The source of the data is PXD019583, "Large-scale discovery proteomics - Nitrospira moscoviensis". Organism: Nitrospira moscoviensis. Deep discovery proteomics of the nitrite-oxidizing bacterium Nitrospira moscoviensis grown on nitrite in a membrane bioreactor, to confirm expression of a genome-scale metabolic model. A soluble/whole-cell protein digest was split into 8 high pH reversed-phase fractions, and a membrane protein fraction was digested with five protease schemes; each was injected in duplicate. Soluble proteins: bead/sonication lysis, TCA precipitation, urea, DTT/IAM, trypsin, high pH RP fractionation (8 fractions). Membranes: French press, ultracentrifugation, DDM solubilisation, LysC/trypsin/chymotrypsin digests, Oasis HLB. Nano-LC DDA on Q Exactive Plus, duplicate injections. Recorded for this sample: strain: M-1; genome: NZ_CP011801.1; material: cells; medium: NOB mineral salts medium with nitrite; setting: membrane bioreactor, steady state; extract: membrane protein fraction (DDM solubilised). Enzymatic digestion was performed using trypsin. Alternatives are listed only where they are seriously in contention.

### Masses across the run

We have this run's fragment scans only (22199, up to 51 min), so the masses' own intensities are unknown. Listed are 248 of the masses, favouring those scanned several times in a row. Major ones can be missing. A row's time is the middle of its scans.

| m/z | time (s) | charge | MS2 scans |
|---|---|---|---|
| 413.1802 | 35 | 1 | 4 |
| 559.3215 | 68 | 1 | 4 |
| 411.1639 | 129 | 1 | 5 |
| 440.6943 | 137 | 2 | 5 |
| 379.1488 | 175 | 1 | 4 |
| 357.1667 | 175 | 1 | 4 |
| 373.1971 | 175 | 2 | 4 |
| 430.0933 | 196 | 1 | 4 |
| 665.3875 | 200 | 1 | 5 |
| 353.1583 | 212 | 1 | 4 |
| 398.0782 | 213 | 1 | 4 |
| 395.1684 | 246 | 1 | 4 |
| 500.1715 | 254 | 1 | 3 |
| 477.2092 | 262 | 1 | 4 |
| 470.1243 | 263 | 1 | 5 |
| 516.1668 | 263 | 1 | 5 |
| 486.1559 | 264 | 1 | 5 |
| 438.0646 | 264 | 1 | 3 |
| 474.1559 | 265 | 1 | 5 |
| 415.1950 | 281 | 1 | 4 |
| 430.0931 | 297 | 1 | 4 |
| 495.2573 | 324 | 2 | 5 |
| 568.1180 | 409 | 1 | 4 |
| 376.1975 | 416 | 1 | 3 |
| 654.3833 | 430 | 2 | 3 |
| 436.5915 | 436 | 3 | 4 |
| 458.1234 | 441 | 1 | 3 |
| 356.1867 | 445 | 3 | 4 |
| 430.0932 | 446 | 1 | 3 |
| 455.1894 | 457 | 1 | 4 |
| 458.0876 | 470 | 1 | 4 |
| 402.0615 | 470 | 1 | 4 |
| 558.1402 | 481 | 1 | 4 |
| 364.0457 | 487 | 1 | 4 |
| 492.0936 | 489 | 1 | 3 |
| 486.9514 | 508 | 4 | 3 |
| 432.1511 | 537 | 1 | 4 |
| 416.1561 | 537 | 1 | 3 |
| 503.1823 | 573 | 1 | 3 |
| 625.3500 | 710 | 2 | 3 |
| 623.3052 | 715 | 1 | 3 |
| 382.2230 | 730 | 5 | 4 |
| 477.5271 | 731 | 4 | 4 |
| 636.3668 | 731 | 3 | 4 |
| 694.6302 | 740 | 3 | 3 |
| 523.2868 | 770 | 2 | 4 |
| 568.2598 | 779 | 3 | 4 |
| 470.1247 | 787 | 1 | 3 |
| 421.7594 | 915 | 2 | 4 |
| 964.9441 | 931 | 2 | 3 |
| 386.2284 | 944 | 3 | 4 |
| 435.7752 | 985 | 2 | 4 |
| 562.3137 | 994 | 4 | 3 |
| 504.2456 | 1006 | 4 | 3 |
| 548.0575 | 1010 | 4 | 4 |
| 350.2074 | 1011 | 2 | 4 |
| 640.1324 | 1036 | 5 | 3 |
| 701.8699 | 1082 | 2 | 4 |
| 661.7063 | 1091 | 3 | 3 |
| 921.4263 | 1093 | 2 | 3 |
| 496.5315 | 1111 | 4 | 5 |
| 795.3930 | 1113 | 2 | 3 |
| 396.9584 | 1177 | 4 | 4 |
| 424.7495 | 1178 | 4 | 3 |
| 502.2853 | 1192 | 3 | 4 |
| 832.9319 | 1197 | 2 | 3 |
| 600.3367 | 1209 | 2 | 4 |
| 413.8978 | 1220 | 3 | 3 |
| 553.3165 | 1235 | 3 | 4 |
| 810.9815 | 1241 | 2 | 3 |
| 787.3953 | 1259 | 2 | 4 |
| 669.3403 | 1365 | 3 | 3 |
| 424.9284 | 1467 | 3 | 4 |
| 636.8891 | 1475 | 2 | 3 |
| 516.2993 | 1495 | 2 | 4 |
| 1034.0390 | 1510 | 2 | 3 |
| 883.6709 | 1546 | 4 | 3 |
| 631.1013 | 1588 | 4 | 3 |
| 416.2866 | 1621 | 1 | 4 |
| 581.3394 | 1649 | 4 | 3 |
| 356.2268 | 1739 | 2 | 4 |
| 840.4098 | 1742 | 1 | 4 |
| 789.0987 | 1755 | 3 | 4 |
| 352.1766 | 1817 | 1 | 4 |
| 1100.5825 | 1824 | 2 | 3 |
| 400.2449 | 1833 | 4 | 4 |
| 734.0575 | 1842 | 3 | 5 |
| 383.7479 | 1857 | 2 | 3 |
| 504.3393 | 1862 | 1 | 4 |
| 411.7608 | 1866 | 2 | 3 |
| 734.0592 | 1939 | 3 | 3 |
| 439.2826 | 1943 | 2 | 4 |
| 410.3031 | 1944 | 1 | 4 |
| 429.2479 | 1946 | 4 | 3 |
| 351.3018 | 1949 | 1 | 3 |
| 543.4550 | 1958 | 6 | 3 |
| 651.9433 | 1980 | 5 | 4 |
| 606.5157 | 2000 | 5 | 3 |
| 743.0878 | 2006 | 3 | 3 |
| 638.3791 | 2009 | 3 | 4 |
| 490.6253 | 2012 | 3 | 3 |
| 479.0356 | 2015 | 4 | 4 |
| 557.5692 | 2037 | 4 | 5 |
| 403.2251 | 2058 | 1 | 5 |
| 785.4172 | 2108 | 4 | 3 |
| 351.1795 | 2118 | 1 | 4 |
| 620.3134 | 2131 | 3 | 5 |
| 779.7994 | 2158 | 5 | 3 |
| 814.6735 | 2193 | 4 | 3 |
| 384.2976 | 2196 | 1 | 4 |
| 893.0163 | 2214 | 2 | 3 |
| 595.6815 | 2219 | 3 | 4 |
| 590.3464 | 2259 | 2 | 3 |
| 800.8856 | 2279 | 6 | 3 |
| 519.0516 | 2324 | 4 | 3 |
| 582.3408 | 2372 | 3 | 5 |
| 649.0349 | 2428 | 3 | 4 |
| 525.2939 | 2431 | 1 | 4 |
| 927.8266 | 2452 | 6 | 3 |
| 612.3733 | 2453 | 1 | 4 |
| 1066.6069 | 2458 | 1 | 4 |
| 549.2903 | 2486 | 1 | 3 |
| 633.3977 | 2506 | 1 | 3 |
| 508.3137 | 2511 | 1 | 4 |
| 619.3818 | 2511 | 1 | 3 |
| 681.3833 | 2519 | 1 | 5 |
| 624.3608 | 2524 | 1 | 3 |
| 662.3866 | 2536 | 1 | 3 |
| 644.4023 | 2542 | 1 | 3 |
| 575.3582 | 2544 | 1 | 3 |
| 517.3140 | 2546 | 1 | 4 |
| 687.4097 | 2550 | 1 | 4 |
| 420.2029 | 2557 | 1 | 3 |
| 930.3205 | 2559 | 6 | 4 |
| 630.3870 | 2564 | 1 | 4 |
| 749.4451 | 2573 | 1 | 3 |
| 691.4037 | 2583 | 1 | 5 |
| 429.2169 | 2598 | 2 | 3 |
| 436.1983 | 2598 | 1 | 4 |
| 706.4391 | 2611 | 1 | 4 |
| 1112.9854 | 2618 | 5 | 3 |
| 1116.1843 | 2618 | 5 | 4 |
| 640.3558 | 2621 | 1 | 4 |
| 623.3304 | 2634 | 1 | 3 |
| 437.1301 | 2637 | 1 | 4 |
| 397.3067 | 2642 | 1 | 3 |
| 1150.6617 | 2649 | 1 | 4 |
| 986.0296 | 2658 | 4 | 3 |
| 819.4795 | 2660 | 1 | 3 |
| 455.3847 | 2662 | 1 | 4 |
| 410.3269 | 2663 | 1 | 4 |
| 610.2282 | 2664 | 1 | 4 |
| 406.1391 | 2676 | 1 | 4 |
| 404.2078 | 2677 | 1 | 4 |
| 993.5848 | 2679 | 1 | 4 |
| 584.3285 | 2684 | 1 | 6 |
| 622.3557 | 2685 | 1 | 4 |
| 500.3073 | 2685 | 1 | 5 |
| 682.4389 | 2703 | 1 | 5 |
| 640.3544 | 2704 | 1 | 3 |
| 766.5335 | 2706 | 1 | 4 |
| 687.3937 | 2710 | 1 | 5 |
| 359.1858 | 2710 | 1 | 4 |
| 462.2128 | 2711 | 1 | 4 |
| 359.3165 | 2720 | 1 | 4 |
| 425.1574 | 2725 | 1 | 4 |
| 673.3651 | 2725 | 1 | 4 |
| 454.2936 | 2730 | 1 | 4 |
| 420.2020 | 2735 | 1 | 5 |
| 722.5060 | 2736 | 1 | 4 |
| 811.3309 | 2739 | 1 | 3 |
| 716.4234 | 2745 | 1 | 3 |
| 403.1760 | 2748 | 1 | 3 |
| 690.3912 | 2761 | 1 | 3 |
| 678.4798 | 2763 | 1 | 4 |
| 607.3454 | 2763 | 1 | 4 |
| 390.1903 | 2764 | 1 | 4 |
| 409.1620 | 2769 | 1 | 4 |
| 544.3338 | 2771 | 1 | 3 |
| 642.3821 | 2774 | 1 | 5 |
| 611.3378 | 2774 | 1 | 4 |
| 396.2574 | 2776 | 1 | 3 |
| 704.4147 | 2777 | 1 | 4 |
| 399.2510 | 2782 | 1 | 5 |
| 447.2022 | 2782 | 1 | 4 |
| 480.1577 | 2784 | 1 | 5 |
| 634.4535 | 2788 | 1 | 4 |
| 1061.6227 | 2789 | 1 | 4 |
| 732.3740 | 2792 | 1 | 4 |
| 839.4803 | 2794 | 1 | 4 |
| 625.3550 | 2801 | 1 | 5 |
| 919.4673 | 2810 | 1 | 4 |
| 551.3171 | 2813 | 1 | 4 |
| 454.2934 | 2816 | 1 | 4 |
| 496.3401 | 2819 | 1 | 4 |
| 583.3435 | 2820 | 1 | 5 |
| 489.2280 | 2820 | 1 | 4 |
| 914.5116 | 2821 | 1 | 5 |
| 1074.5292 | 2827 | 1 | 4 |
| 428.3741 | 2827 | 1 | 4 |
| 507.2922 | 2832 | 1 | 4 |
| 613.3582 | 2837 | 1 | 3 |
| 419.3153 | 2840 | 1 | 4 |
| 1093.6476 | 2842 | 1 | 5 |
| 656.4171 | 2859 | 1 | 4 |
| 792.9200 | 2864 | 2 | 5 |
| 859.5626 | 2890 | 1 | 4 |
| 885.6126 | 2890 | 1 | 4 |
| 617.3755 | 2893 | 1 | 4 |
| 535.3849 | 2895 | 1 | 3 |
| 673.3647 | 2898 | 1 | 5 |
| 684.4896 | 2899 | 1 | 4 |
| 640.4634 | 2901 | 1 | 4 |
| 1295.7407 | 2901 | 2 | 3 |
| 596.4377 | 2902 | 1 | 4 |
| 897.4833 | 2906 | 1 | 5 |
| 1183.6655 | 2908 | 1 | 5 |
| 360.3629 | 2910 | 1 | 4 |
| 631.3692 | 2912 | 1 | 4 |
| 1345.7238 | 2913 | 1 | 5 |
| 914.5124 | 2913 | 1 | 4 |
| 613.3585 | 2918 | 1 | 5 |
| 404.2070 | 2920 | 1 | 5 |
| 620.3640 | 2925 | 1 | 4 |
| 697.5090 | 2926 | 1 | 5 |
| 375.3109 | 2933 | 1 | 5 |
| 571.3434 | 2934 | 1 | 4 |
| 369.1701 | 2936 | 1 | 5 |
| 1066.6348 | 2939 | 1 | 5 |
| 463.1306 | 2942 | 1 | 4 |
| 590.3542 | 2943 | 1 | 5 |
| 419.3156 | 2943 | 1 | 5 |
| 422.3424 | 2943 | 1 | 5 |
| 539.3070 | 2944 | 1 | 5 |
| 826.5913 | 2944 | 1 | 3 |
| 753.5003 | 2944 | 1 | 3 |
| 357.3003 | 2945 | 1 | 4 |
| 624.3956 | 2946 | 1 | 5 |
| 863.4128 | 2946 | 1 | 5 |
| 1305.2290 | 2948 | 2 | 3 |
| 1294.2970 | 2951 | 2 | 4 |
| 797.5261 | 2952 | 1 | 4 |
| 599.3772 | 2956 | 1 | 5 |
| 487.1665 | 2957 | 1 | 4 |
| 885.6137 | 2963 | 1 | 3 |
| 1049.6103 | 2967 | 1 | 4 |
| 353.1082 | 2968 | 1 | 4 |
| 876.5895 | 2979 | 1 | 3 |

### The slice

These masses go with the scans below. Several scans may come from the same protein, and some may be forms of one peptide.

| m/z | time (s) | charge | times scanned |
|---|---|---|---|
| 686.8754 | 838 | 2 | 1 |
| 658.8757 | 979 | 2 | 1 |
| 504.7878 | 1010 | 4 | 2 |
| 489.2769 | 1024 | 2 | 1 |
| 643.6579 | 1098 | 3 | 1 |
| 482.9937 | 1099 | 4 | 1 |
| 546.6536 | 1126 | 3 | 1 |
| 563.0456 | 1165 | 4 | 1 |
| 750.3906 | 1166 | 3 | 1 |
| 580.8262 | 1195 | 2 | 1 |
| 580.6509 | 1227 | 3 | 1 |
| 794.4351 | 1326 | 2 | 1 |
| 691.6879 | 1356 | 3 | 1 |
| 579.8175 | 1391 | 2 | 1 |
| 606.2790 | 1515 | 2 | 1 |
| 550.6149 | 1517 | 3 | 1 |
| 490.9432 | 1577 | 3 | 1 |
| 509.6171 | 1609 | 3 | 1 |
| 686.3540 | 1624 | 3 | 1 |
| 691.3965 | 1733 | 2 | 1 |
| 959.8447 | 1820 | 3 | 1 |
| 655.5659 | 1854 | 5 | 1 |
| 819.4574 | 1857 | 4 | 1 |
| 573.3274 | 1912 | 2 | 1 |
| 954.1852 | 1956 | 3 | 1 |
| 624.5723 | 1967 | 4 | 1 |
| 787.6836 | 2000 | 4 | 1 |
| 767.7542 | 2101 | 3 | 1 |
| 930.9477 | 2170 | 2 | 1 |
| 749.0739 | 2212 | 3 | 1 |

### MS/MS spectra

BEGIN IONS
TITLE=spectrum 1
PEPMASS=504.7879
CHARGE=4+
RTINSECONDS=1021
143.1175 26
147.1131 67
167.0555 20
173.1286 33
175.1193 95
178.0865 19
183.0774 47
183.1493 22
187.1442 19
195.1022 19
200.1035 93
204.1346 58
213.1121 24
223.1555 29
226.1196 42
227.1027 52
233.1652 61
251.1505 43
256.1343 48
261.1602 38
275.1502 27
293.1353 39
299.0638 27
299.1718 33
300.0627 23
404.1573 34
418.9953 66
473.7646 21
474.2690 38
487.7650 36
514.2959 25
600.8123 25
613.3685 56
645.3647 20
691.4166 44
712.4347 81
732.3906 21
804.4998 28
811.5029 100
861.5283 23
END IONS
Explained peaks:
147.11  y1
645.36  y6
732.39  y7
251.15  b2
223.16  a2
Assignment: HLLKHEKDIGLSAEQVAK (60%); other (40%)
From: Periplasmic heavy metal sensor (NITMOv2_3763, A0A0K2GH25), if the peptide is right

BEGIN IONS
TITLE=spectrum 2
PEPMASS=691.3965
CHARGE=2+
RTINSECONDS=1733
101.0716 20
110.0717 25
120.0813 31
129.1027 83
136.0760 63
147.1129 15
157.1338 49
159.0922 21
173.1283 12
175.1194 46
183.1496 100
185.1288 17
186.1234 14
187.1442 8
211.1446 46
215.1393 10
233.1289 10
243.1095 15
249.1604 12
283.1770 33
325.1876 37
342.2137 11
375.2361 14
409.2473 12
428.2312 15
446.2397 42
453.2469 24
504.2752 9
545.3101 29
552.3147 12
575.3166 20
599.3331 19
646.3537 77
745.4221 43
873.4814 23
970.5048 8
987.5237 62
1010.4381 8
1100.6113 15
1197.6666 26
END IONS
Explained peaks:
175.12  y1
375.24  y3
504.28  y4
575.32  y5
646.35  y6
745.42  y7
873.48  y8
987.52  y9
1100.61  y10
1197.67  y11
599.33  y11++
185.13  b2
970.50  y9-NH3
157.13  a2
325.19  PLN internal
453.25  PLNQ internal
552.31  PLNQV internal
101.07  Q immonium
Assignment: AIPLNQVAAELSR (99%)
From: Mannosylglycerate hydrolase MGH1-like glycoside hydrolase domain-containing protein (NITMOv2_0996, A0A0K2G902)

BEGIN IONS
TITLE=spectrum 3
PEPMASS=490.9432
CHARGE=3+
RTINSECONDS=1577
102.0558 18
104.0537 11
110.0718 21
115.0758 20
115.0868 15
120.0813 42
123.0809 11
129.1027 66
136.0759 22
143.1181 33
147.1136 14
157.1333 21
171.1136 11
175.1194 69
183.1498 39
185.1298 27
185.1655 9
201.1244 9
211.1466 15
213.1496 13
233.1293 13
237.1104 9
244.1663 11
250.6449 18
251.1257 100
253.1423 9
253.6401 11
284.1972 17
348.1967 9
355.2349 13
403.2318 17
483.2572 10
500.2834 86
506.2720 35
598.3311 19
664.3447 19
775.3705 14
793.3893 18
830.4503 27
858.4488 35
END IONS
Explained peaks:
175.12  y1
403.23  y3
500.28  y4
250.64  y4++
598.33  b6
348.20  b7++
858.45  b8
483.26  y4-NH3
830.45  a8
136.08  Y immonium
Assignment: GGDRVLPYLPLDR (99%)
From: Protein HflK (hflK, A0A0K2GI56)

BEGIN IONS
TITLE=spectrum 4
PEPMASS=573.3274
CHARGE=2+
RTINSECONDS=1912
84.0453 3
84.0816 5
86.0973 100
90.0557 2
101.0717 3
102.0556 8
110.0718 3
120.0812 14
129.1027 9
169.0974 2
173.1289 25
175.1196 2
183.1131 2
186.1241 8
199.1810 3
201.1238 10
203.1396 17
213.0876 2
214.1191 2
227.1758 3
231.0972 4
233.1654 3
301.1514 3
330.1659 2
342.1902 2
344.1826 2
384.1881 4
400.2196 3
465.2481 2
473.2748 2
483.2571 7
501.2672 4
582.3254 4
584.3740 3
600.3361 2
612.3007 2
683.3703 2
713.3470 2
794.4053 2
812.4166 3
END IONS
Explained peaks:
90.06  y1
203.14  y2
201.12  b2
501.27  b6
600.34  b7
183.11  b2-H2O
384.19  b5-H2O
483.26  b6-H2O
582.33  b7-H2O
683.37  b8-H2O
812.42  b9-H2O
173.13  a2
473.27  a6
199.18  IL-CO internal
213.09  TE-H2O internal
227.18  IL internal
231.10  TE internal
301.15  VGSG internal
330.17  VTE internal
344.18  TEI internal
84.05  E-H2O immonium
86.10  L/I immonium
102.06  E immonium
Assignment: TVGSGVVTEILA (90%)
From: Elongation factor Tu (tufB, A0A0K2G9S8)

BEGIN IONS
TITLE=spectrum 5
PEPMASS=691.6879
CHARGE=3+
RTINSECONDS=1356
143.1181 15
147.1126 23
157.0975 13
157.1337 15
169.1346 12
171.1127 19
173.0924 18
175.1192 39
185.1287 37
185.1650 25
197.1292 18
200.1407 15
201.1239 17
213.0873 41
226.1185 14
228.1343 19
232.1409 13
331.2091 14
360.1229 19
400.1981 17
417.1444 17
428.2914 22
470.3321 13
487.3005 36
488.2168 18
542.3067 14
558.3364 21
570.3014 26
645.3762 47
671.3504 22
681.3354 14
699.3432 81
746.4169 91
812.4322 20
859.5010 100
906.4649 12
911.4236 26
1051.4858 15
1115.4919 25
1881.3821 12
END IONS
Explained peaks:
175.12  y1
232.14  y2
331.21  y3
487.30  y5
558.34  y6
746.42  y8
859.50  y9
400.20  b4
570.30  b6
699.34  b7
911.42  b9
681.34  b7-H2O
1051.49  b11-CH4SO
542.31  a6
671.35  a7
143.12  GI-CO internal
157.10  GV internal
171.11  GI internal
213.09  PD internal
228.13  AGV internal
360.12  PDM[Oxidation] internal
417.14  PDM[Oxidation]G internal
Assignment: GRADGIEPDM[Oxidation]GVITSAGVVGR (99%)
From: Cell shape-determining protein MreC (NITMOv2_0869, A0A0K2G8W5)

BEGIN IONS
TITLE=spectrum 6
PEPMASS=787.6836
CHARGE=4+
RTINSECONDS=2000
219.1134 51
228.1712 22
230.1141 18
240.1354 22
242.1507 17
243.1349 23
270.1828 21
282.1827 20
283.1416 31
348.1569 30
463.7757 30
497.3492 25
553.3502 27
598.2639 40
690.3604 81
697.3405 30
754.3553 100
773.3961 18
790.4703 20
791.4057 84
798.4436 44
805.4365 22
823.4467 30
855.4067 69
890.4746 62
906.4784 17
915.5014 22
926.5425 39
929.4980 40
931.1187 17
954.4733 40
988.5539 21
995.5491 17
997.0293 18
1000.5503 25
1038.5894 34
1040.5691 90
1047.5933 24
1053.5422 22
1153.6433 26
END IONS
Explained peaks:
598.26  y4
697.34  y5
754.36  y6
855.41  y7
954.47  y8
1053.54  y9
997.03  y18++
270.18  b3
497.35  b5
798.44  b8
1040.57  b10
1153.64  b11
690.36  y6-CH4SO
791.41  y7-CH4SO
890.47  y8-CH4SO
1038.59  b20-NH3++
228.17  VK internal
230.11  TQ internal
243.13  EI internal
Assignment: GIVKVGDEIEIVGLRPTQSTVVTGVEM[Oxidation]FR selected as M+2 (90%)
From: Elongation factor Tu (tufB, A0A0K2G9S8)

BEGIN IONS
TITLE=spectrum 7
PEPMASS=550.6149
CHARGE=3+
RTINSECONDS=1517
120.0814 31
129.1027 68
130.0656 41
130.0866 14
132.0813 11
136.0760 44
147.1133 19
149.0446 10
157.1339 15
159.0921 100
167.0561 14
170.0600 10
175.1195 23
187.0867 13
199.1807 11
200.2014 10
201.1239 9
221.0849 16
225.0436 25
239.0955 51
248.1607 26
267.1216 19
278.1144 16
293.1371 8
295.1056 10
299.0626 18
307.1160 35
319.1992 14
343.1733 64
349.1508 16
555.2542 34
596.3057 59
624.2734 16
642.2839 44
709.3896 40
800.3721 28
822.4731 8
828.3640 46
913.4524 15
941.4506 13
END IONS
Explained peaks:
147.11  y1
248.16  y2
319.20  y3
596.31  y6
709.39  y7
822.47  y8
343.17  b3
555.25  b5
642.28  b6
828.36  b7
941.45  b8
129.10  y1-H2O
130.09  y1-NH3
624.27  b6-H2O
800.37  a7
913.45  a8
278.11  GGY internal
349.15  GGYA internal
136.08  Y immonium
159.09  W immonium
Assignment: RADPDSWIIGGYATK (99%)
From: Uncharacterized protein (NITMOv2_1415, A0A0K2GB78)

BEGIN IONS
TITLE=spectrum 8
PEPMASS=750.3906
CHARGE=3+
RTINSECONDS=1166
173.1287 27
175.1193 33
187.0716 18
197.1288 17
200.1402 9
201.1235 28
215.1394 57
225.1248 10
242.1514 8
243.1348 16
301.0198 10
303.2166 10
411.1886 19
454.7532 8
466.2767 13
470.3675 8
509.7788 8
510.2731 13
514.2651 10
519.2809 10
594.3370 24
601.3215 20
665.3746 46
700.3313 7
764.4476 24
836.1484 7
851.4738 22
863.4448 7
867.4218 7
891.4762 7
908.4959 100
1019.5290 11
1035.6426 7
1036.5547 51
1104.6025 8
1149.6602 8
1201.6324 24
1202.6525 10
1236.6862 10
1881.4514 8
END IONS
Explained peaks:
175.12  y1
303.22  y2
466.28  y3
594.34  y4
665.37  y5
764.45  y6
851.47  y7
908.50  y8
454.75  y8++
1036.55  y9
1236.69  y11
243.13  b2
891.48  y8-NH3
1019.53  y9-NH3
509.78  y9-H2O++
510.27  y9-NH3++
225.12  b2-H2O
411.19  b4-H2O
867.42  b8-H2O
215.14  a2
173.13  SL-CO internal
187.07  AD internal
200.14  AK internal
201.12  SL internal
242.15  LQ internal
Assignment: ELADAKQEGASLQGSVAQYKR (99%)
From: Uncharacterized protein (NITMOv2_2039, A0A0K2GBX7)

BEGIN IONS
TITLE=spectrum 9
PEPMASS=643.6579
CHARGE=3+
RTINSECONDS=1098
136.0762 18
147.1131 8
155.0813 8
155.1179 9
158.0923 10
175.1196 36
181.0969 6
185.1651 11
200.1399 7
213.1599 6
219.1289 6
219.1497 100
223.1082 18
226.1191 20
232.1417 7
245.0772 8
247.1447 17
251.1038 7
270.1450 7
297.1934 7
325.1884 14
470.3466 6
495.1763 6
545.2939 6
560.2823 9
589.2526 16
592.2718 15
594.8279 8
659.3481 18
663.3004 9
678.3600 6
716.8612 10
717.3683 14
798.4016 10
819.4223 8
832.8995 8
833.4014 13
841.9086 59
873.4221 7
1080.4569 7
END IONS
Explained peaks:
175.12  y1
545.29  y10++
594.83  y11++
659.35  y12++
716.86  y13++
798.40  y14++
841.91  y15++
247.14  b2
158.09  y1-NH3
873.42  y8-NH3
832.90  y15-H2O++
833.40  y15-NH3++
219.15  a2
200.14  AK internal
223.11  SY-CO internal
245.08  DE internal
251.10  SY internal
495.18  SYDE internal
136.08  Y immonium
717.37  y13++ 13C
Assignment: FVSYDEVAKASESQGRR (99%)
From: Elongation factor Tu (tufB, A0A0K2G9S8)

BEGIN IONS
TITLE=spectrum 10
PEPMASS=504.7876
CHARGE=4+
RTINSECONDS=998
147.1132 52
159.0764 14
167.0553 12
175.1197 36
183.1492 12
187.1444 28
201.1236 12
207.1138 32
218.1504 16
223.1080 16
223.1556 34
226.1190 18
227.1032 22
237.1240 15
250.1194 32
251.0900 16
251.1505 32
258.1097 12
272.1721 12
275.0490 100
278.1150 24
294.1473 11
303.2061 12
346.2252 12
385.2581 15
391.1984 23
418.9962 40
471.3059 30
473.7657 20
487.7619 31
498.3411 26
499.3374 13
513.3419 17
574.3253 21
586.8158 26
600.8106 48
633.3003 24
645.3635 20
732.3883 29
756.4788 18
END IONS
Explained peaks:
147.11  y1
218.15  y2
574.33  y5
645.36  y6
732.39  y7
251.15  b2
201.12  y2-NH3
346.23  b3-H2O
223.16  a2
Assignment: HLLKHEKDIGLSAEQVAK (90%)
From: Periplasmic heavy metal sensor (NITMOv2_3763, A0A0K2GH25)

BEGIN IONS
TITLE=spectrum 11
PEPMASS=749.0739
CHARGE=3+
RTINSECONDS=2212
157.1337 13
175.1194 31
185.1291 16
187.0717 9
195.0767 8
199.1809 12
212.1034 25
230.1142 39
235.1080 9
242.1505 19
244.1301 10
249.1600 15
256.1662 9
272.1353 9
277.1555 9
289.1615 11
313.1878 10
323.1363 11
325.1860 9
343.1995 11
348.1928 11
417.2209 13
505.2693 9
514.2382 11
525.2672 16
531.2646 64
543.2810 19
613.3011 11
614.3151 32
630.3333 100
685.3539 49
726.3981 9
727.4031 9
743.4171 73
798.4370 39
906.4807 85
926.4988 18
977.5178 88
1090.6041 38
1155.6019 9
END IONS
Explained peaks:
175.12  y1
289.16  y2
417.22  y3
531.26  y4
630.33  y5
743.42  y6
906.48  y7
977.52  y8
1090.60  y9
187.07  b2
543.28  b5
614.32  b6
685.35  b7
798.44  b8
926.50  b9
1155.60  b11
272.14  y2-NH3
514.24  y4-NH3
613.30  y5-NH3
525.27  b5-H2O
505.27  b10-H2O++
157.13  LA-CO internal
185.13  LA internal
212.10  QT-H2O internal
230.11  QT internal
235.11  AY internal
242.15  LQ internal
244.13  DK internal
249.16  YL-CO internal
256.17  LAA internal
277.16  YL internal
313.19  ALQ internal
325.19  LQT-H2O internal
343.20  LQT internal
348.19  LAY internal
Assignment: ADDKLAALQTQLAYLVNQNR (99%)
From: Uncharacterized protein (NITMOv2_2039, A0A0K2GBX7)

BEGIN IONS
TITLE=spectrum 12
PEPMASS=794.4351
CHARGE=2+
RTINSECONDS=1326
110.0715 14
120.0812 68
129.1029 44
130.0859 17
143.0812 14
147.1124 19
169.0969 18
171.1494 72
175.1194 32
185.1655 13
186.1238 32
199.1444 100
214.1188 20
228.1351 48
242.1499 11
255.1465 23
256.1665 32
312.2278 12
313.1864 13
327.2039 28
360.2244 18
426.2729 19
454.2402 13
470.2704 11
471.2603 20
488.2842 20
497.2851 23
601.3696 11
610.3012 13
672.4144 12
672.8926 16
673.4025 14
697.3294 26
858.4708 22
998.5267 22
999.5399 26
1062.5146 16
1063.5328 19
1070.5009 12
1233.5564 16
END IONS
Explained peaks:
147.11  y1
360.22  y3
488.28  y4
601.37  y5
672.41  y6
858.47  y8
1062.51  y10
199.14  b2
312.23  b3
426.27  b4
129.10  y1-H2O
130.09  y1-NH3
470.27  y4-H2O
471.26  y4-NH3
998.53  y10-CH4SO
171.15  a2
313.19  AIQ internal
327.20  VLN internal
Assignment: VVLNVGM[Oxidation]GEAIQNVK selected as M+1 (90%)
From: Large ribosomal subunit protein uL5 (rplE, A0A0K2G9J7)

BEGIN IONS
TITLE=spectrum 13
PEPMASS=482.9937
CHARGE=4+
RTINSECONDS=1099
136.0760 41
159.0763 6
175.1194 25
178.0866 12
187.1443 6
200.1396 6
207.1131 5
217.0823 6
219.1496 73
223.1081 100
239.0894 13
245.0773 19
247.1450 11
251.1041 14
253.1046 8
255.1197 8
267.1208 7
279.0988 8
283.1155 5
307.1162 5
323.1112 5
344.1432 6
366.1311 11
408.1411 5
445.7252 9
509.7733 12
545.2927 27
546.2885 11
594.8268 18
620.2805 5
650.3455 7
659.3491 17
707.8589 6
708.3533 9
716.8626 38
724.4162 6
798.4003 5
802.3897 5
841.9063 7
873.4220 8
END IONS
The same neutral mass as scan 9, in a different charge state and at about the same time. Shared peaks include scan 9's b2, y1, y10++, y11++, y12++, y13++, y14++ and y15++.
Explained peaks:
175.12  y1
445.73  y8++
509.77  y9++
545.29  y10++
594.83  y11++
659.35  y12++
716.86  y13++
798.40  y14++
841.91  y15++
247.15  b2
802.39  y7-NH3
873.42  y8-NH3
650.35  y12-H2O++
707.86  y13-H2O++
708.35  y13-NH3++
219.15  a2
159.08  AS internal
200.14  AK internal
217.08  SE internal
223.11  SY-CO internal
245.08  DE internal
251.10  SY internal
279.10  YD internal
344.14  DEV internal
366.13  SYD internal
408.14  YDE internal
136.08  Y immonium
Assignment: FVSYDEVAKASESQGRR (99%)
From: Elongation factor Tu (tufB, A0A0K2G9S8)

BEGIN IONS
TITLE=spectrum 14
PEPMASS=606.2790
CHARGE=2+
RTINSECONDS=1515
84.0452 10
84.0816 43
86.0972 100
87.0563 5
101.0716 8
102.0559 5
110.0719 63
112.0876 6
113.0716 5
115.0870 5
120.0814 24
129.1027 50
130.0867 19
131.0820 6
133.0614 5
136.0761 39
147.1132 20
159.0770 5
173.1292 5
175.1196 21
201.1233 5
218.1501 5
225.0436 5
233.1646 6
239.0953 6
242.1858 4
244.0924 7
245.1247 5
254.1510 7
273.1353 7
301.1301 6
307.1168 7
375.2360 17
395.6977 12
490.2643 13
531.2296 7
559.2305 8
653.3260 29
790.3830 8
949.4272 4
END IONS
Explained peaks:
175.12  y1
375.24  y3
490.26  y4
653.33  y5
790.38  y6
395.70  y6++
559.23  b4
245.12  y2-NH3
84.05  a1
173.13  IS-CO internal
201.12  IS internal
273.14  YH-CO internal
301.13  YH internal
86.10  L/I immonium
101.07  Q immonium
110.07  H immonium
112.09  R-NH3 immonium
120.08  F immonium
136.08  Y immonium
Assignment: [Gln->pyro-Glu]-QFYHYDISR (99%)
From: Mannosylglycerate hydrolase MGH1-like glycoside hydrolase domain-containing protein (NITMOv2_0996, A0A0K2G902)

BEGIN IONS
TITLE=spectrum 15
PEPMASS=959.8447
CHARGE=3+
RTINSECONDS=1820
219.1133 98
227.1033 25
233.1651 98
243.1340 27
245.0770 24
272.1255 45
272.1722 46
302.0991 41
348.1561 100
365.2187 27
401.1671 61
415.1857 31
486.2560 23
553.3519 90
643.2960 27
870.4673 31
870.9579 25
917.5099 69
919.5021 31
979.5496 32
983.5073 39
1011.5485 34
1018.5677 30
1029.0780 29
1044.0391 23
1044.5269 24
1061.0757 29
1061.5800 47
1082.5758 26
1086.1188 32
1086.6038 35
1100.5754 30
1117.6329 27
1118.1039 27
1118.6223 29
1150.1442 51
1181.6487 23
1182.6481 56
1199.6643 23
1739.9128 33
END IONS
Explained peaks:
983.51  y8
1082.58  y9
1011.55  y18++
1061.08  y19++
1117.63  y20++
272.13  b3
401.17  b4
643.30  b6
1181.65  b11
919.50  y8-CH4SO
1018.57  y9-CH4SO
979.55  y18-CH4SO++
1029.08  y19-CH4SO++
1061.58  y19++ 13C
1182.65  b11 13C
Assignment: VGDEIEIVGLRPTQSTVVTGVEM[Oxidation]FRK selected as M+1 (25%); VGDEIEIVGLRPTQ[Deamidated]STVVTGVEM[Oxidation]FRK (10%); other (65%)
From: Elongation factor Tu (tufB, A0A0K2G9S8), if the peptide is right

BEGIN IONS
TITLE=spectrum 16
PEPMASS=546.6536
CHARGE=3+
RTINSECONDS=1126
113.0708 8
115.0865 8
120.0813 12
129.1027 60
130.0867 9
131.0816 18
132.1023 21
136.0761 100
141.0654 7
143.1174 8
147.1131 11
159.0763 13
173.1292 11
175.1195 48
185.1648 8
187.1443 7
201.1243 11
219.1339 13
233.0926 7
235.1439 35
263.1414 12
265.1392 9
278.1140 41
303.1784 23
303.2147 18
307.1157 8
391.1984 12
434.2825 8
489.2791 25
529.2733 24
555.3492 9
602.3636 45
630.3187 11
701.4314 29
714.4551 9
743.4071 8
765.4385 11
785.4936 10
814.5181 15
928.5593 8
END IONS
Explained peaks:
175.12  y1
303.18  y2
529.27  y4
265.14  y4++
630.32  y5
743.41  y6
555.35  b10++
765.44  b7-NH3
Assignment: ARREVLGLLTPEQR (90%)
From: Periplasmic heavy metal sensor (NITMOv2_3763, A0A0K2GH25)

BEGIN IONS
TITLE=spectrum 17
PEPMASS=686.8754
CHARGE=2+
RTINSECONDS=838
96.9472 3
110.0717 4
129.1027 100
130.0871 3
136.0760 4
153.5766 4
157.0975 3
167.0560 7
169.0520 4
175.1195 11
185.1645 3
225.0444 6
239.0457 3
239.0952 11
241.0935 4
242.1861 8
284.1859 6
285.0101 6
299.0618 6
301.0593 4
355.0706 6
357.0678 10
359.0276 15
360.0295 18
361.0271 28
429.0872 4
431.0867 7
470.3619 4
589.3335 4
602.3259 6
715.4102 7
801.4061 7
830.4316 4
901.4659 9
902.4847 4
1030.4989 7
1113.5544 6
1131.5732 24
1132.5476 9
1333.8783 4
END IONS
Explained peaks:
175.12  y1
602.33  y5
715.41  y6
830.43  y7
901.47  y8
1030.50  y9
1131.57  y10
242.19  b2
1113.55  y10-H2O
Assignment: IKTEADIQVAER (99%)
From: Periplasmic heavy metal sensor (NITMOv2_3763, A0A0K2GH25)

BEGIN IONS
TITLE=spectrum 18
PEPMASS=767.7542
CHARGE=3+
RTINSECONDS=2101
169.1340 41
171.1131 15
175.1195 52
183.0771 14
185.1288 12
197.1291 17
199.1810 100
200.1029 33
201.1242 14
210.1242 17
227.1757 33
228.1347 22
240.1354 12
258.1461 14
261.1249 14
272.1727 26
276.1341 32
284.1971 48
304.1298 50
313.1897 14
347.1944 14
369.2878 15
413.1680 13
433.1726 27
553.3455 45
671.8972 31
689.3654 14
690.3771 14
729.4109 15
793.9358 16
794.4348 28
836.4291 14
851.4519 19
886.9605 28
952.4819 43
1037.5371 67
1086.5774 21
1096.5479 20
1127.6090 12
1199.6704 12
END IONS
Explained peaks:
175.12  y1
671.90  y13++
729.41  y14++
793.94  y15++
851.45  y16++
886.96  y17++
952.48  y18++
1037.54  y20++
227.18  b2
284.20  b3
1127.61  y11-NH3
199.18  a2
171.11  IG internal
794.43  y15++ 13C
Assignment: LIGLMADEDVVIREAATSAAVR selected as M+1 (90%)
From: HEAT repeat domain-containing protein (NITMOv2_4496, A0A0K2GIV2)

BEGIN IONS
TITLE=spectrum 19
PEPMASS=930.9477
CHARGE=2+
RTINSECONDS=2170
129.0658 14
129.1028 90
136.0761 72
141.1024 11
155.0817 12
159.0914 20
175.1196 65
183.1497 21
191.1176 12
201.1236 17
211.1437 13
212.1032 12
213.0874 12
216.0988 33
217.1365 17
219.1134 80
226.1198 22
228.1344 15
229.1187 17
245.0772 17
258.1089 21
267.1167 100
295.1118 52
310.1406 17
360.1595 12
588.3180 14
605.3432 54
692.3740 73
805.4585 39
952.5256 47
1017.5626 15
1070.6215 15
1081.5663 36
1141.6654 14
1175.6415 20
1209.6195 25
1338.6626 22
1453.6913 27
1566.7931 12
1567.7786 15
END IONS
Explained peaks:
175.12  y1
605.34  y5
692.37  y6
805.46  y7
952.53  y8
1081.57  y9
1209.62  y10
1338.66  y11
1453.69  y12
1566.79  y13
295.11  b2
588.32  y5-NH3
267.12  a2
201.12  LS internal
229.12  LD internal
245.08  DE internal
258.11  EQ internal
360.16  MLD internal
136.08  Y immonium
Assignment: YMLDEQEFLSPYGIR (99%)
From: Mannosylglycerate hydrolase MGH1-like glycoside hydrolase domain-containing protein (NITMOv2_0996, A0A0K2G902)

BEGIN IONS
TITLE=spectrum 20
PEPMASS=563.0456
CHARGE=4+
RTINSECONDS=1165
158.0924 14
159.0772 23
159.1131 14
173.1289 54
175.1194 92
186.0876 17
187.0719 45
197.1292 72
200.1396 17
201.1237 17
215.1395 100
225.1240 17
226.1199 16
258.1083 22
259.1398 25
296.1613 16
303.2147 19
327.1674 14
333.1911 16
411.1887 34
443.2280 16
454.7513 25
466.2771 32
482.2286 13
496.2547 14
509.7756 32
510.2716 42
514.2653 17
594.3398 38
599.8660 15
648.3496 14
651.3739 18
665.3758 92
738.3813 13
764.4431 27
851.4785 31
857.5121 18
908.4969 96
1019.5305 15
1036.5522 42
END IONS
Same neutral mass as scan 8, at another charge and at about the same time. Shared peaks include that scan's y3, y4, y5, y6, y7, y8, y8++ and y9.
Explained peaks:
175.12  y1
303.21  y2
466.28  y3
594.34  y4
665.38  y5
333.19  y5++
764.44  y6
851.48  y7
908.50  y8
454.75  y8++
1036.55  y9
158.09  y1-NH3
648.35  y5-NH3
1019.53  y9-NH3
509.78  y9-H2O++
510.27  y9-NH3++
225.12  b2-H2O
296.16  b3-H2O
411.19  b4-H2O
482.23  b5-H2O
738.38  b7-H2O
215.14  a2
159.08  AS internal
173.13  SL-CO internal
186.09  QG internal
187.07  AD internal
200.14  AK internal
201.12  SL internal
258.11  QE internal
443.23  DAKQ internal
Assignment: ELADAKQEGASLQGSVAQYKR (99%)
From: Uncharacterized protein (NITMOv2_2039, A0A0K2GBX7)

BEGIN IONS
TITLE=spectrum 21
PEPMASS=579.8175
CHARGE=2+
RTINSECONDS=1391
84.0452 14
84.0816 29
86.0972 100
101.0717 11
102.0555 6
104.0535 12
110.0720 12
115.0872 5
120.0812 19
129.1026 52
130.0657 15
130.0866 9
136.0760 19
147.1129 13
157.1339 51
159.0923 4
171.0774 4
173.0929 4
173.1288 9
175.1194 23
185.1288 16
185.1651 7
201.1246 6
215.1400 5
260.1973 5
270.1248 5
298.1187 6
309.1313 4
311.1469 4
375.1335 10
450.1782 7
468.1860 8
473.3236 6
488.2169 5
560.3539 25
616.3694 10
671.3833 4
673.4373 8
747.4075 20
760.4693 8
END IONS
Explained peaks:
175.12  y1
473.32  y4
560.35  y5
673.44  y6
760.47  y7
298.12  b2
468.19  b4-H2O
84.05  a1
270.12  a2
84.08  K-NH3 immonium
86.10  L/I immonium
101.07  Q immonium
159.09  W immonium
Assignment: [Gln->pyro-Glu]-QWTSLSAVKR (99%)
From: Putative Vitamin B12 import system, periplasmic binding protein BtuF (NITMOv2_1827, A0A0K2GCB6)

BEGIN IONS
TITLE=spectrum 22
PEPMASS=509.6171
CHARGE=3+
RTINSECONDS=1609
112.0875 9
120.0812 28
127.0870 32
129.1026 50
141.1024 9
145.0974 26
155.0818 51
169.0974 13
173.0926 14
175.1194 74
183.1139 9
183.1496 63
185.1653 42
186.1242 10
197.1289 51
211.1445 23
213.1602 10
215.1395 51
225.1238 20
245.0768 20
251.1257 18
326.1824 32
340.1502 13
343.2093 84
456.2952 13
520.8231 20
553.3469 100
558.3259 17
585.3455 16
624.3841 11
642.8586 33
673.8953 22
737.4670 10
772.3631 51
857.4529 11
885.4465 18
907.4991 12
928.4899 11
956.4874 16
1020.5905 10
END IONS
Explained peaks:
175.12  y1
343.21  y3
456.30  y4
553.35  y5
624.38  y6
737.47  y7
520.82  y9++
585.35  y10++
642.86  y11++
326.18  y3-NH3
225.12  b2-H2O
340.15  b3-H2O
772.36  b6-H2O
885.45  b7-H2O
956.49  b8-H2O
215.14  a2
141.10  AP-CO internal
169.10  AP internal
183.15  PL-CO internal
211.14  PL internal
245.08  DE internal
112.09  R-NH3 immonium
120.08  F immonium
Assignment: ELDEFRLAPLPAR (99%)
From: Uncharacterized protein (NITMOv2_2039, A0A0K2GBX7)

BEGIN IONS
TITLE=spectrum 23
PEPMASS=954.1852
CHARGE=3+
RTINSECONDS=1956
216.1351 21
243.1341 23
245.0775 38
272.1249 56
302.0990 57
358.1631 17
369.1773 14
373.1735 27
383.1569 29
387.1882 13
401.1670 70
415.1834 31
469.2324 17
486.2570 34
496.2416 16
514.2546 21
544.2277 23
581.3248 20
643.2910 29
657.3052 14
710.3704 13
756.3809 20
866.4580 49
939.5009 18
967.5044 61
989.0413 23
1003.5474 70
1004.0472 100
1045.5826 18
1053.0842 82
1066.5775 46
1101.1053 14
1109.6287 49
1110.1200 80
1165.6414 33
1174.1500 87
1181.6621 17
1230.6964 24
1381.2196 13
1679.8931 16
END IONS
Explained peaks:
581.32  y4
710.37  y5
866.46  y7
967.50  y8
1066.58  y9
1165.64  y10
1679.89  y15
1003.55  y18++
1053.08  y19++
1109.63  y20++
1174.15  y21++
1230.70  y22++
1381.22  y25++
272.12  b3
401.17  b4
514.25  b5
643.29  b6
756.38  b7
1181.66  b11
1101.11  y20-NH3++
383.16  b4-H2O
496.24  b5-H2O
989.04  b19-H2O++
373.17  a4
486.26  a5
243.13  EI internal
245.08  DE internal
302.10  GDE internal
358.16  DEI internal
387.19  TGVE internal
415.18  GDEI internal
1004.05  y18++ 13C
Assignment: VGDEIEIVGLRPTQSTVVTGVEMFRK (99%)
From: Elongation factor Tu (tufB, A0A0K2G9S8)

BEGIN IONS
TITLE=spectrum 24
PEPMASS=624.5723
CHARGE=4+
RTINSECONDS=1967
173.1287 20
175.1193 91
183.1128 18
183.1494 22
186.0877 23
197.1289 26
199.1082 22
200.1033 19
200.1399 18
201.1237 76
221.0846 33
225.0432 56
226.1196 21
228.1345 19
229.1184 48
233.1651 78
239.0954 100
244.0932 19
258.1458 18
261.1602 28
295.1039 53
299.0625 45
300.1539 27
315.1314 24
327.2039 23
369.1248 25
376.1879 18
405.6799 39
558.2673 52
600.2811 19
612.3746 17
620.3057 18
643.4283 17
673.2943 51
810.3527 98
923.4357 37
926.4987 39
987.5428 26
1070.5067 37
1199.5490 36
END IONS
Explained peaks:
175.12  y1
558.27  y4
673.29  y5
810.35  y6
405.68  y6++
923.44  y7
1070.51  y8
1199.55  y9
600.28  y9++
612.37  b6
926.50  b9
258.15  SAV internal
300.15  AVE internal
315.13  AQD internal
376.19  VEF internal
Assignment: IKAVEAAQDLSAVEFIHDYYGR (90%)
From: Mannosylglycerate hydrolase MGH1-like glycoside hydrolase domain-containing protein (NITMOv2_0996, A0A0K2G902)

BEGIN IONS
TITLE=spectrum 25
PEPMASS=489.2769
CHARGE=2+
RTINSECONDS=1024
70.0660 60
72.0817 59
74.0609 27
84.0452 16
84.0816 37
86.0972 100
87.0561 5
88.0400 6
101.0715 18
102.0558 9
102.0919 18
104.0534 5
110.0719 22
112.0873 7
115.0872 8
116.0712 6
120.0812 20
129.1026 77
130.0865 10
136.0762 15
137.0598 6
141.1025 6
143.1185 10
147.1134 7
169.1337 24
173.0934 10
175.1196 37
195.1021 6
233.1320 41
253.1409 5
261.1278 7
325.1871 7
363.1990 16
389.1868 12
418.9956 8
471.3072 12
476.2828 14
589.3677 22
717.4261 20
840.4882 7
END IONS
Explained peaks:
175.12  y1
363.20  y3
476.28  y4
589.37  y5
717.43  y6
261.13  b2
389.19  b3
325.19  b3-CH4SO
233.13  a2
74.06  T immonium
84.05  Q-NH3 immonium
86.10  L/I immonium
101.07  Q immonium
104.05  M immonium
112.09  R-NH3 immonium
Assignment: M[Oxidation]LQLITSR (99%)
From: Uncharacterized protein (NITMOv2_1415, A0A0K2GB78)

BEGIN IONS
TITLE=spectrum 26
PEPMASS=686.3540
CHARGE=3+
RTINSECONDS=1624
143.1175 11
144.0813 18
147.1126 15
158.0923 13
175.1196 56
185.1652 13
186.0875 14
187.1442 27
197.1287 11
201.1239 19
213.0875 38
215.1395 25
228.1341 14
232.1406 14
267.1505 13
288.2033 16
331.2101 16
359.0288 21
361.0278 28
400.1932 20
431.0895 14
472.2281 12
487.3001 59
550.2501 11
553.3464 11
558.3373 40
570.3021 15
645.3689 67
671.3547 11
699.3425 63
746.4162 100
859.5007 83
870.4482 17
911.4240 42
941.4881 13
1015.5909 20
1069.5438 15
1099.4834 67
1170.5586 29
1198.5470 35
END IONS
Relative to scan 5, the neutral mass is about 16.00 Da lighter. Recurring here: scan 5's b9, y1, y2, y3, y5, y6, y8 and y9.
Explained peaks:
175.12  y1
232.14  y2
331.21  y3
487.30  y5
558.34  y6
645.37  y7
746.42  y8
859.50  y9
1015.59  y11
400.19  b4
570.30  b6
699.34  b7
911.42  b9
1099.48  b11
550.25  b11++
1198.55  b12
158.09  y1-NH3
1170.56  a12
187.14  IT-CO internal
197.13  IT-H2O internal
213.09  PD internal
215.14  IT internal
228.13  AGV internal
Assignment: GRADGIEPDMGVITSAGVVGR (99%)
From: Cell shape-determining protein MreC (NITMOv2_0869, A0A0K2G8W5)

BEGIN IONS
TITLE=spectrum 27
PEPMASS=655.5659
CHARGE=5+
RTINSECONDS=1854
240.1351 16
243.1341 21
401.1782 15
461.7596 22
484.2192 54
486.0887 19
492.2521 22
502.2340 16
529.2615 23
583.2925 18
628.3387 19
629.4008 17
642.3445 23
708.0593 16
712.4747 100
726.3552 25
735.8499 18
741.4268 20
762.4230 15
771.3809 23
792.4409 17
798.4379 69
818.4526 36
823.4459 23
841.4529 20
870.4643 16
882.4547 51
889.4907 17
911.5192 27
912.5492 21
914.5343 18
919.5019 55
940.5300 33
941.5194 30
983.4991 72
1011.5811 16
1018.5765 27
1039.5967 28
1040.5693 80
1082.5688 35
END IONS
Explained peaks:
726.36  y5
882.45  y7
983.50  y8
492.25  y8++
1082.57  y9
798.44  b8
911.52  b9
1040.57  b10
818.45  y7-CH4SO
919.50  y8-CH4SO
1018.58  y9-CH4SO
Assignment: GIVKVGDEIEIVGLRPTQSTVVTGVEM[Oxidation]FRK (60%); other (40%)
From: Elongation factor Tu (tufB, A0A0K2G9S8), if the peptide is right

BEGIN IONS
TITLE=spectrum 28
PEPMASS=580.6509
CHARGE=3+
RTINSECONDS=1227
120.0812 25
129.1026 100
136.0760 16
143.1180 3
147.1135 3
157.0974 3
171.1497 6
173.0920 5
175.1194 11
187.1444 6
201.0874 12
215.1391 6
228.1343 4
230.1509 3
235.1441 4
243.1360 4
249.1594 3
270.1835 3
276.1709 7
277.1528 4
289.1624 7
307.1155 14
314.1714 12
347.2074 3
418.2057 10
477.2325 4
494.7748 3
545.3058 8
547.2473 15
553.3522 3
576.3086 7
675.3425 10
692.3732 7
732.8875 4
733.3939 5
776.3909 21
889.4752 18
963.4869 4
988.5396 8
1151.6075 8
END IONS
Explained peaks:
175.12  y1
289.16  y3
418.21  y4
547.25  y5
675.34  y6
776.39  y7
889.48  y8
988.54  y9
494.77  y9++
1151.61  y10
576.31  y10++
732.89  y13++
276.17  b2
347.21  b3
173.09  AE-CO internal
187.14  LT-CO internal
201.09  AE internal
215.14  LT internal
230.15  TK internal
243.14  EI internal
249.16  IY-CO internal
277.15  IY internal
314.17  AEI internal
477.23  AEIY internal
120.08  F immonium
136.08  Y immonium
733.39  y13++ 13C
Assignment: FKAEIYVLTKEEGGR (99%)
From: Elongation factor Tu (tufB, A0A0K2G9S8)

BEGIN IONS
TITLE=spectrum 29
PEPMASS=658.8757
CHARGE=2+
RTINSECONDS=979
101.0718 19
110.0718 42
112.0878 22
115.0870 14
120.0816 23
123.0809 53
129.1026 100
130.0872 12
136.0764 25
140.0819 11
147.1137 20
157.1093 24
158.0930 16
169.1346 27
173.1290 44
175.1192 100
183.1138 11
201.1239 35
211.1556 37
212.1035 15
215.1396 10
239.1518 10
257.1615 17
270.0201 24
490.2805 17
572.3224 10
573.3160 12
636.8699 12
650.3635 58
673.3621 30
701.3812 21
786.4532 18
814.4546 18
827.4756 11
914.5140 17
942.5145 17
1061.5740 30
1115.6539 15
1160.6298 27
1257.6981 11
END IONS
Explained peaks:
175.12  y1
827.48  y7
914.51  y8
1061.57  y9
1160.63  y10
490.28  b4
701.38  b6
814.45  b7
942.51  b8
157.11  y1-H2O
158.09  y1-NH3
257.16  y2-NH3
572.32  y10-NH3++
239.15  b2-NH3
650.36  prec-NH3++
101.07  Q immonium
112.09  R-NH3 immonium
120.08  F immonium
Assignment: RVFSPNLQTVR (99%)
From: Large ribosomal subunit protein bL28 (rpmB, A0A0K2GBJ7)

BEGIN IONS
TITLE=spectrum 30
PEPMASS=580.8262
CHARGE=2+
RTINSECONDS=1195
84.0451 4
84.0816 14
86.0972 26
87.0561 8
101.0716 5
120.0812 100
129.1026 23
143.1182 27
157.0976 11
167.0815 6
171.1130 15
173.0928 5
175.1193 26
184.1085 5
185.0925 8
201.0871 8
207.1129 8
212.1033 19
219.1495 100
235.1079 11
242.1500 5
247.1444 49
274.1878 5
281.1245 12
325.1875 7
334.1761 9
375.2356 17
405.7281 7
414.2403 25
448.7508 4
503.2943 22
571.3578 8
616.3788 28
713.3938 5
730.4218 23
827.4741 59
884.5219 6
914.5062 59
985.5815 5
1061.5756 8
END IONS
Compared with scan 29, the neutral mass is about 156.10 Da lighter. The peaks in common include scan 29's y1, y7, y8 and y9. Moved by the same mass: that scan's b4 to 334.18 (b3 here).
Explained peaks:
175.12  y1
274.19  y2
375.24  y3
503.29  y4
616.38  y5
730.42  y6
827.47  y7
414.24  y7++
914.51  y8
1061.58  y9
247.14  b2
334.18  b3
713.39  y6-NH3
405.73  y7-NH3++
448.75  y8-H2O++
219.15  a2
157.10  SP-CO internal
167.08  SP-H2O internal
184.11  PN-CO internal
185.09  SP internal
207.11  FS-CO internal
212.10  PN internal
235.11  FS internal
242.15  LQ internal
325.19  PNL internal
84.05  Q-NH3 immonium
86.10  L/I immonium
87.06  N immonium
101.07  Q immonium
120.08  F immonium
Assignment: VFSPNLQTVR (99%)
From: Large ribosomal subunit protein bL28 (rpmB, A0A0K2GBJ7)

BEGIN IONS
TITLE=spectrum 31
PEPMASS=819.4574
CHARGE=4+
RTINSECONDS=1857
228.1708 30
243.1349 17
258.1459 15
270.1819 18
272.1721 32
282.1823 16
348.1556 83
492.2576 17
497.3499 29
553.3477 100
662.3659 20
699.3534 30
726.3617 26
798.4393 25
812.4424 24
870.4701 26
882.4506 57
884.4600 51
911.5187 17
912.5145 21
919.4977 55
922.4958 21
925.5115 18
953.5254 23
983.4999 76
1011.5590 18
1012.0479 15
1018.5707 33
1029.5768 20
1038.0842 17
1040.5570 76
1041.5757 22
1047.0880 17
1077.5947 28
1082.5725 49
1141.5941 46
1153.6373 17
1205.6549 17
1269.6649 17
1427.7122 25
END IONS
Explained peaks:
726.36  y5
882.45  y7
983.50  y8
492.26  y8++
1082.57  y9
1011.56  y18++
270.18  b3
497.35  b5
798.44  b8
911.52  b9
1040.56  b10
1153.64  b11
1047.09  b20++
662.37  y5-CH4SO
919.50  y8-CH4SO
1018.57  y9-CH4SO
1038.08  b20-H2O++
258.15  VTG internal
912.51  b9 13C
Assignment: GIVKVGDEIEIVGLRPTQSTVVTGVEM[Oxidation]FRK selected as M+1 (90%)
From: Elongation factor Tu (tufB, A0A0K2G9S8)

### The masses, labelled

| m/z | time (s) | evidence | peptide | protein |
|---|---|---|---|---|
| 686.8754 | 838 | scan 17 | IKTEADIQVAER | Periplasmic heavy metal sensor (A0A0K2GH25) |
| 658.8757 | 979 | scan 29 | RVFSPNLQTVR | rpmB |
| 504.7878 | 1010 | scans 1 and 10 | HLLKHEKDIGLSAEQVAK | Periplasmic heavy metal sensor (A0A0K2GH25) |
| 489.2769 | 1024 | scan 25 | M[Oxidation]LQLITSR | Uncharacterized protein (A0A0K2GB78) |
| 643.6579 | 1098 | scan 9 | FVSYDEVAKASESQGRR | tufB |
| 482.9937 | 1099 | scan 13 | FVSYDEVAKASESQGRR | tufB |
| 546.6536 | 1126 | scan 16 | ARREVLGLLTPEQR | Periplasmic heavy metal sensor (A0A0K2GH25) |
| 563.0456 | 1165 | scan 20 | ELADAKQEGASLQGSVAQYKR | Uncharacterized protein (A0A0K2GBX7) |
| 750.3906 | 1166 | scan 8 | ELADAKQEGASLQGSVAQYKR | Uncharacterized protein (A0A0K2GBX7) |
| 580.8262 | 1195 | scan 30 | VFSPNLQTVR | rpmB |
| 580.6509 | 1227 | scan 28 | FKAEIYVLTKEEGGR | tufB |
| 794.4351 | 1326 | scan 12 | VVLNVGM[Oxidation]GEAIQNVK selected as M+1 | rplE |
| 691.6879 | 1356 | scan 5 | GRADGIEPDM[Oxidation]GVITSAGVVGR | Cell shape-determining protein MreC (A0A0K2G8W5) |
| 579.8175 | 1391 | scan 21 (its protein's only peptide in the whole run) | [Gln->pyro-Glu]-QWTSLSAVKR | Putative Vitamin B12 import system, periplasmic binding protein BtuF (A0A0K2GCB6) (rests on one peptide) |
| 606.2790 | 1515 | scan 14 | [Gln->pyro-Glu]-QFYHYDISR | Mannosylglycerate hydrolase MGH1-like glycoside hydrolase domain-containing protein (A0A0K2G902) |
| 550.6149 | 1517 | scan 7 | RADPDSWIIGGYATK | Uncharacterized protein (A0A0K2GB78) |
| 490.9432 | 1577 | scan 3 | GGDRVLPYLPLDR | hflK |
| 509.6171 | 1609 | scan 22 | ELDEFRLAPLPAR | Uncharacterized protein (A0A0K2GBX7) |
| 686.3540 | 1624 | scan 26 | GRADGIEPDMGVITSAGVVGR | Cell shape-determining protein MreC (A0A0K2G8W5) |
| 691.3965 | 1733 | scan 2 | AIPLNQVAAELSR | Mannosylglycerate hydrolase MGH1-like glycoside hydrolase domain-containing protein (A0A0K2G902) |
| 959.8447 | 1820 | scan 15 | VGDEIEIVGLRPTQSTVVTGVEM[Oxidation]FRK selected as M+1 (only a guess) | tufB, if the peptide is right |
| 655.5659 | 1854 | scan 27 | GIVKVGDEIEIVGLRPTQSTVVTGVEM[Oxidation]FRK (uncertain) | tufB, if the peptide is right |
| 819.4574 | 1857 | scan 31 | GIVKVGDEIEIVGLRPTQSTVVTGVEM[Oxidation]FRK selected as M+1 | tufB |
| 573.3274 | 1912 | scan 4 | TVGSGVVTEILA | tufB |
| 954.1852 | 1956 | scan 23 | VGDEIEIVGLRPTQSTVVTGVEMFRK | tufB |
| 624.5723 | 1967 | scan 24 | IKAVEAAQDLSAVEFIHDYYGR | Mannosylglycerate hydrolase MGH1-like glycoside hydrolase domain-containing protein (A0A0K2G902) |
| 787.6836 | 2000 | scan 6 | GIVKVGDEIEIVGLRPTQSTVVTGVEM[Oxidation]FR selected as M+2 | tufB |
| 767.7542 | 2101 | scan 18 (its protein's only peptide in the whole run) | LIGLMADEDVVIREAATSAAVR selected as M+1 | HEAT repeat domain-containing protein (A0A0K2GIV2) (rests on one peptide) |
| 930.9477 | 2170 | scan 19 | YMLDEQEFLSPYGIR | Mannosylglycerate hydrolase MGH1-like glycoside hydrolase domain-containing protein (A0A0K2G902) |
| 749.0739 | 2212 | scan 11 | ADDKLAALQTQLAYLVNQNR | Uncharacterized protein (A0A0K2GBX7) |

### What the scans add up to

- Scans 2, 14, 19 and 24: 4 peptides of Mannosylglycerate hydrolase MGH1-like glycoside hydrolase domain-containing protein (NITMOv2_0996, A0A0K2G902). These scans cover residues 232-253, 388-396, 720-734 and 812-824 of its 892 residues.
- Scans 4, 6, 9, 13, 23, 28 and 31: 6 peptides of Elongation factor Tu (tufB, A0A0K2G9S8). These scans cover residues 44-60, 242-271, 312-326 and 390-401 of its 401 residues. Scans 15 and 27 may belong here too.
- Scans 7 and 25: 2 peptides of Uncharacterized protein (NITMOv2_1415, A0A0K2GB78). These scans cover residues 11-18 and 62-76 of its 152 residues.
- Scans 8, 11, 20 and 22: 3 peptides of Uncharacterized protein (NITMOv2_2039, A0A0K2GBX7). These scans cover residues 87-106 and 111-144 of its 229 residues.
- Scans 10, 16 and 17: 3 peptides of Periplasmic heavy metal sensor (NITMOv2_3763, A0A0K2GH25). These scans cover residues 64-81, 94-105 and 142-155 of its 210 residues. Scan 1 may belong here too.
- Scans 29 and 30: 2 peptides of Large ribosomal subunit protein bL28 (rpmB, A0A0K2GBJ7). These scans cover residues 27-37 of its 63 residues.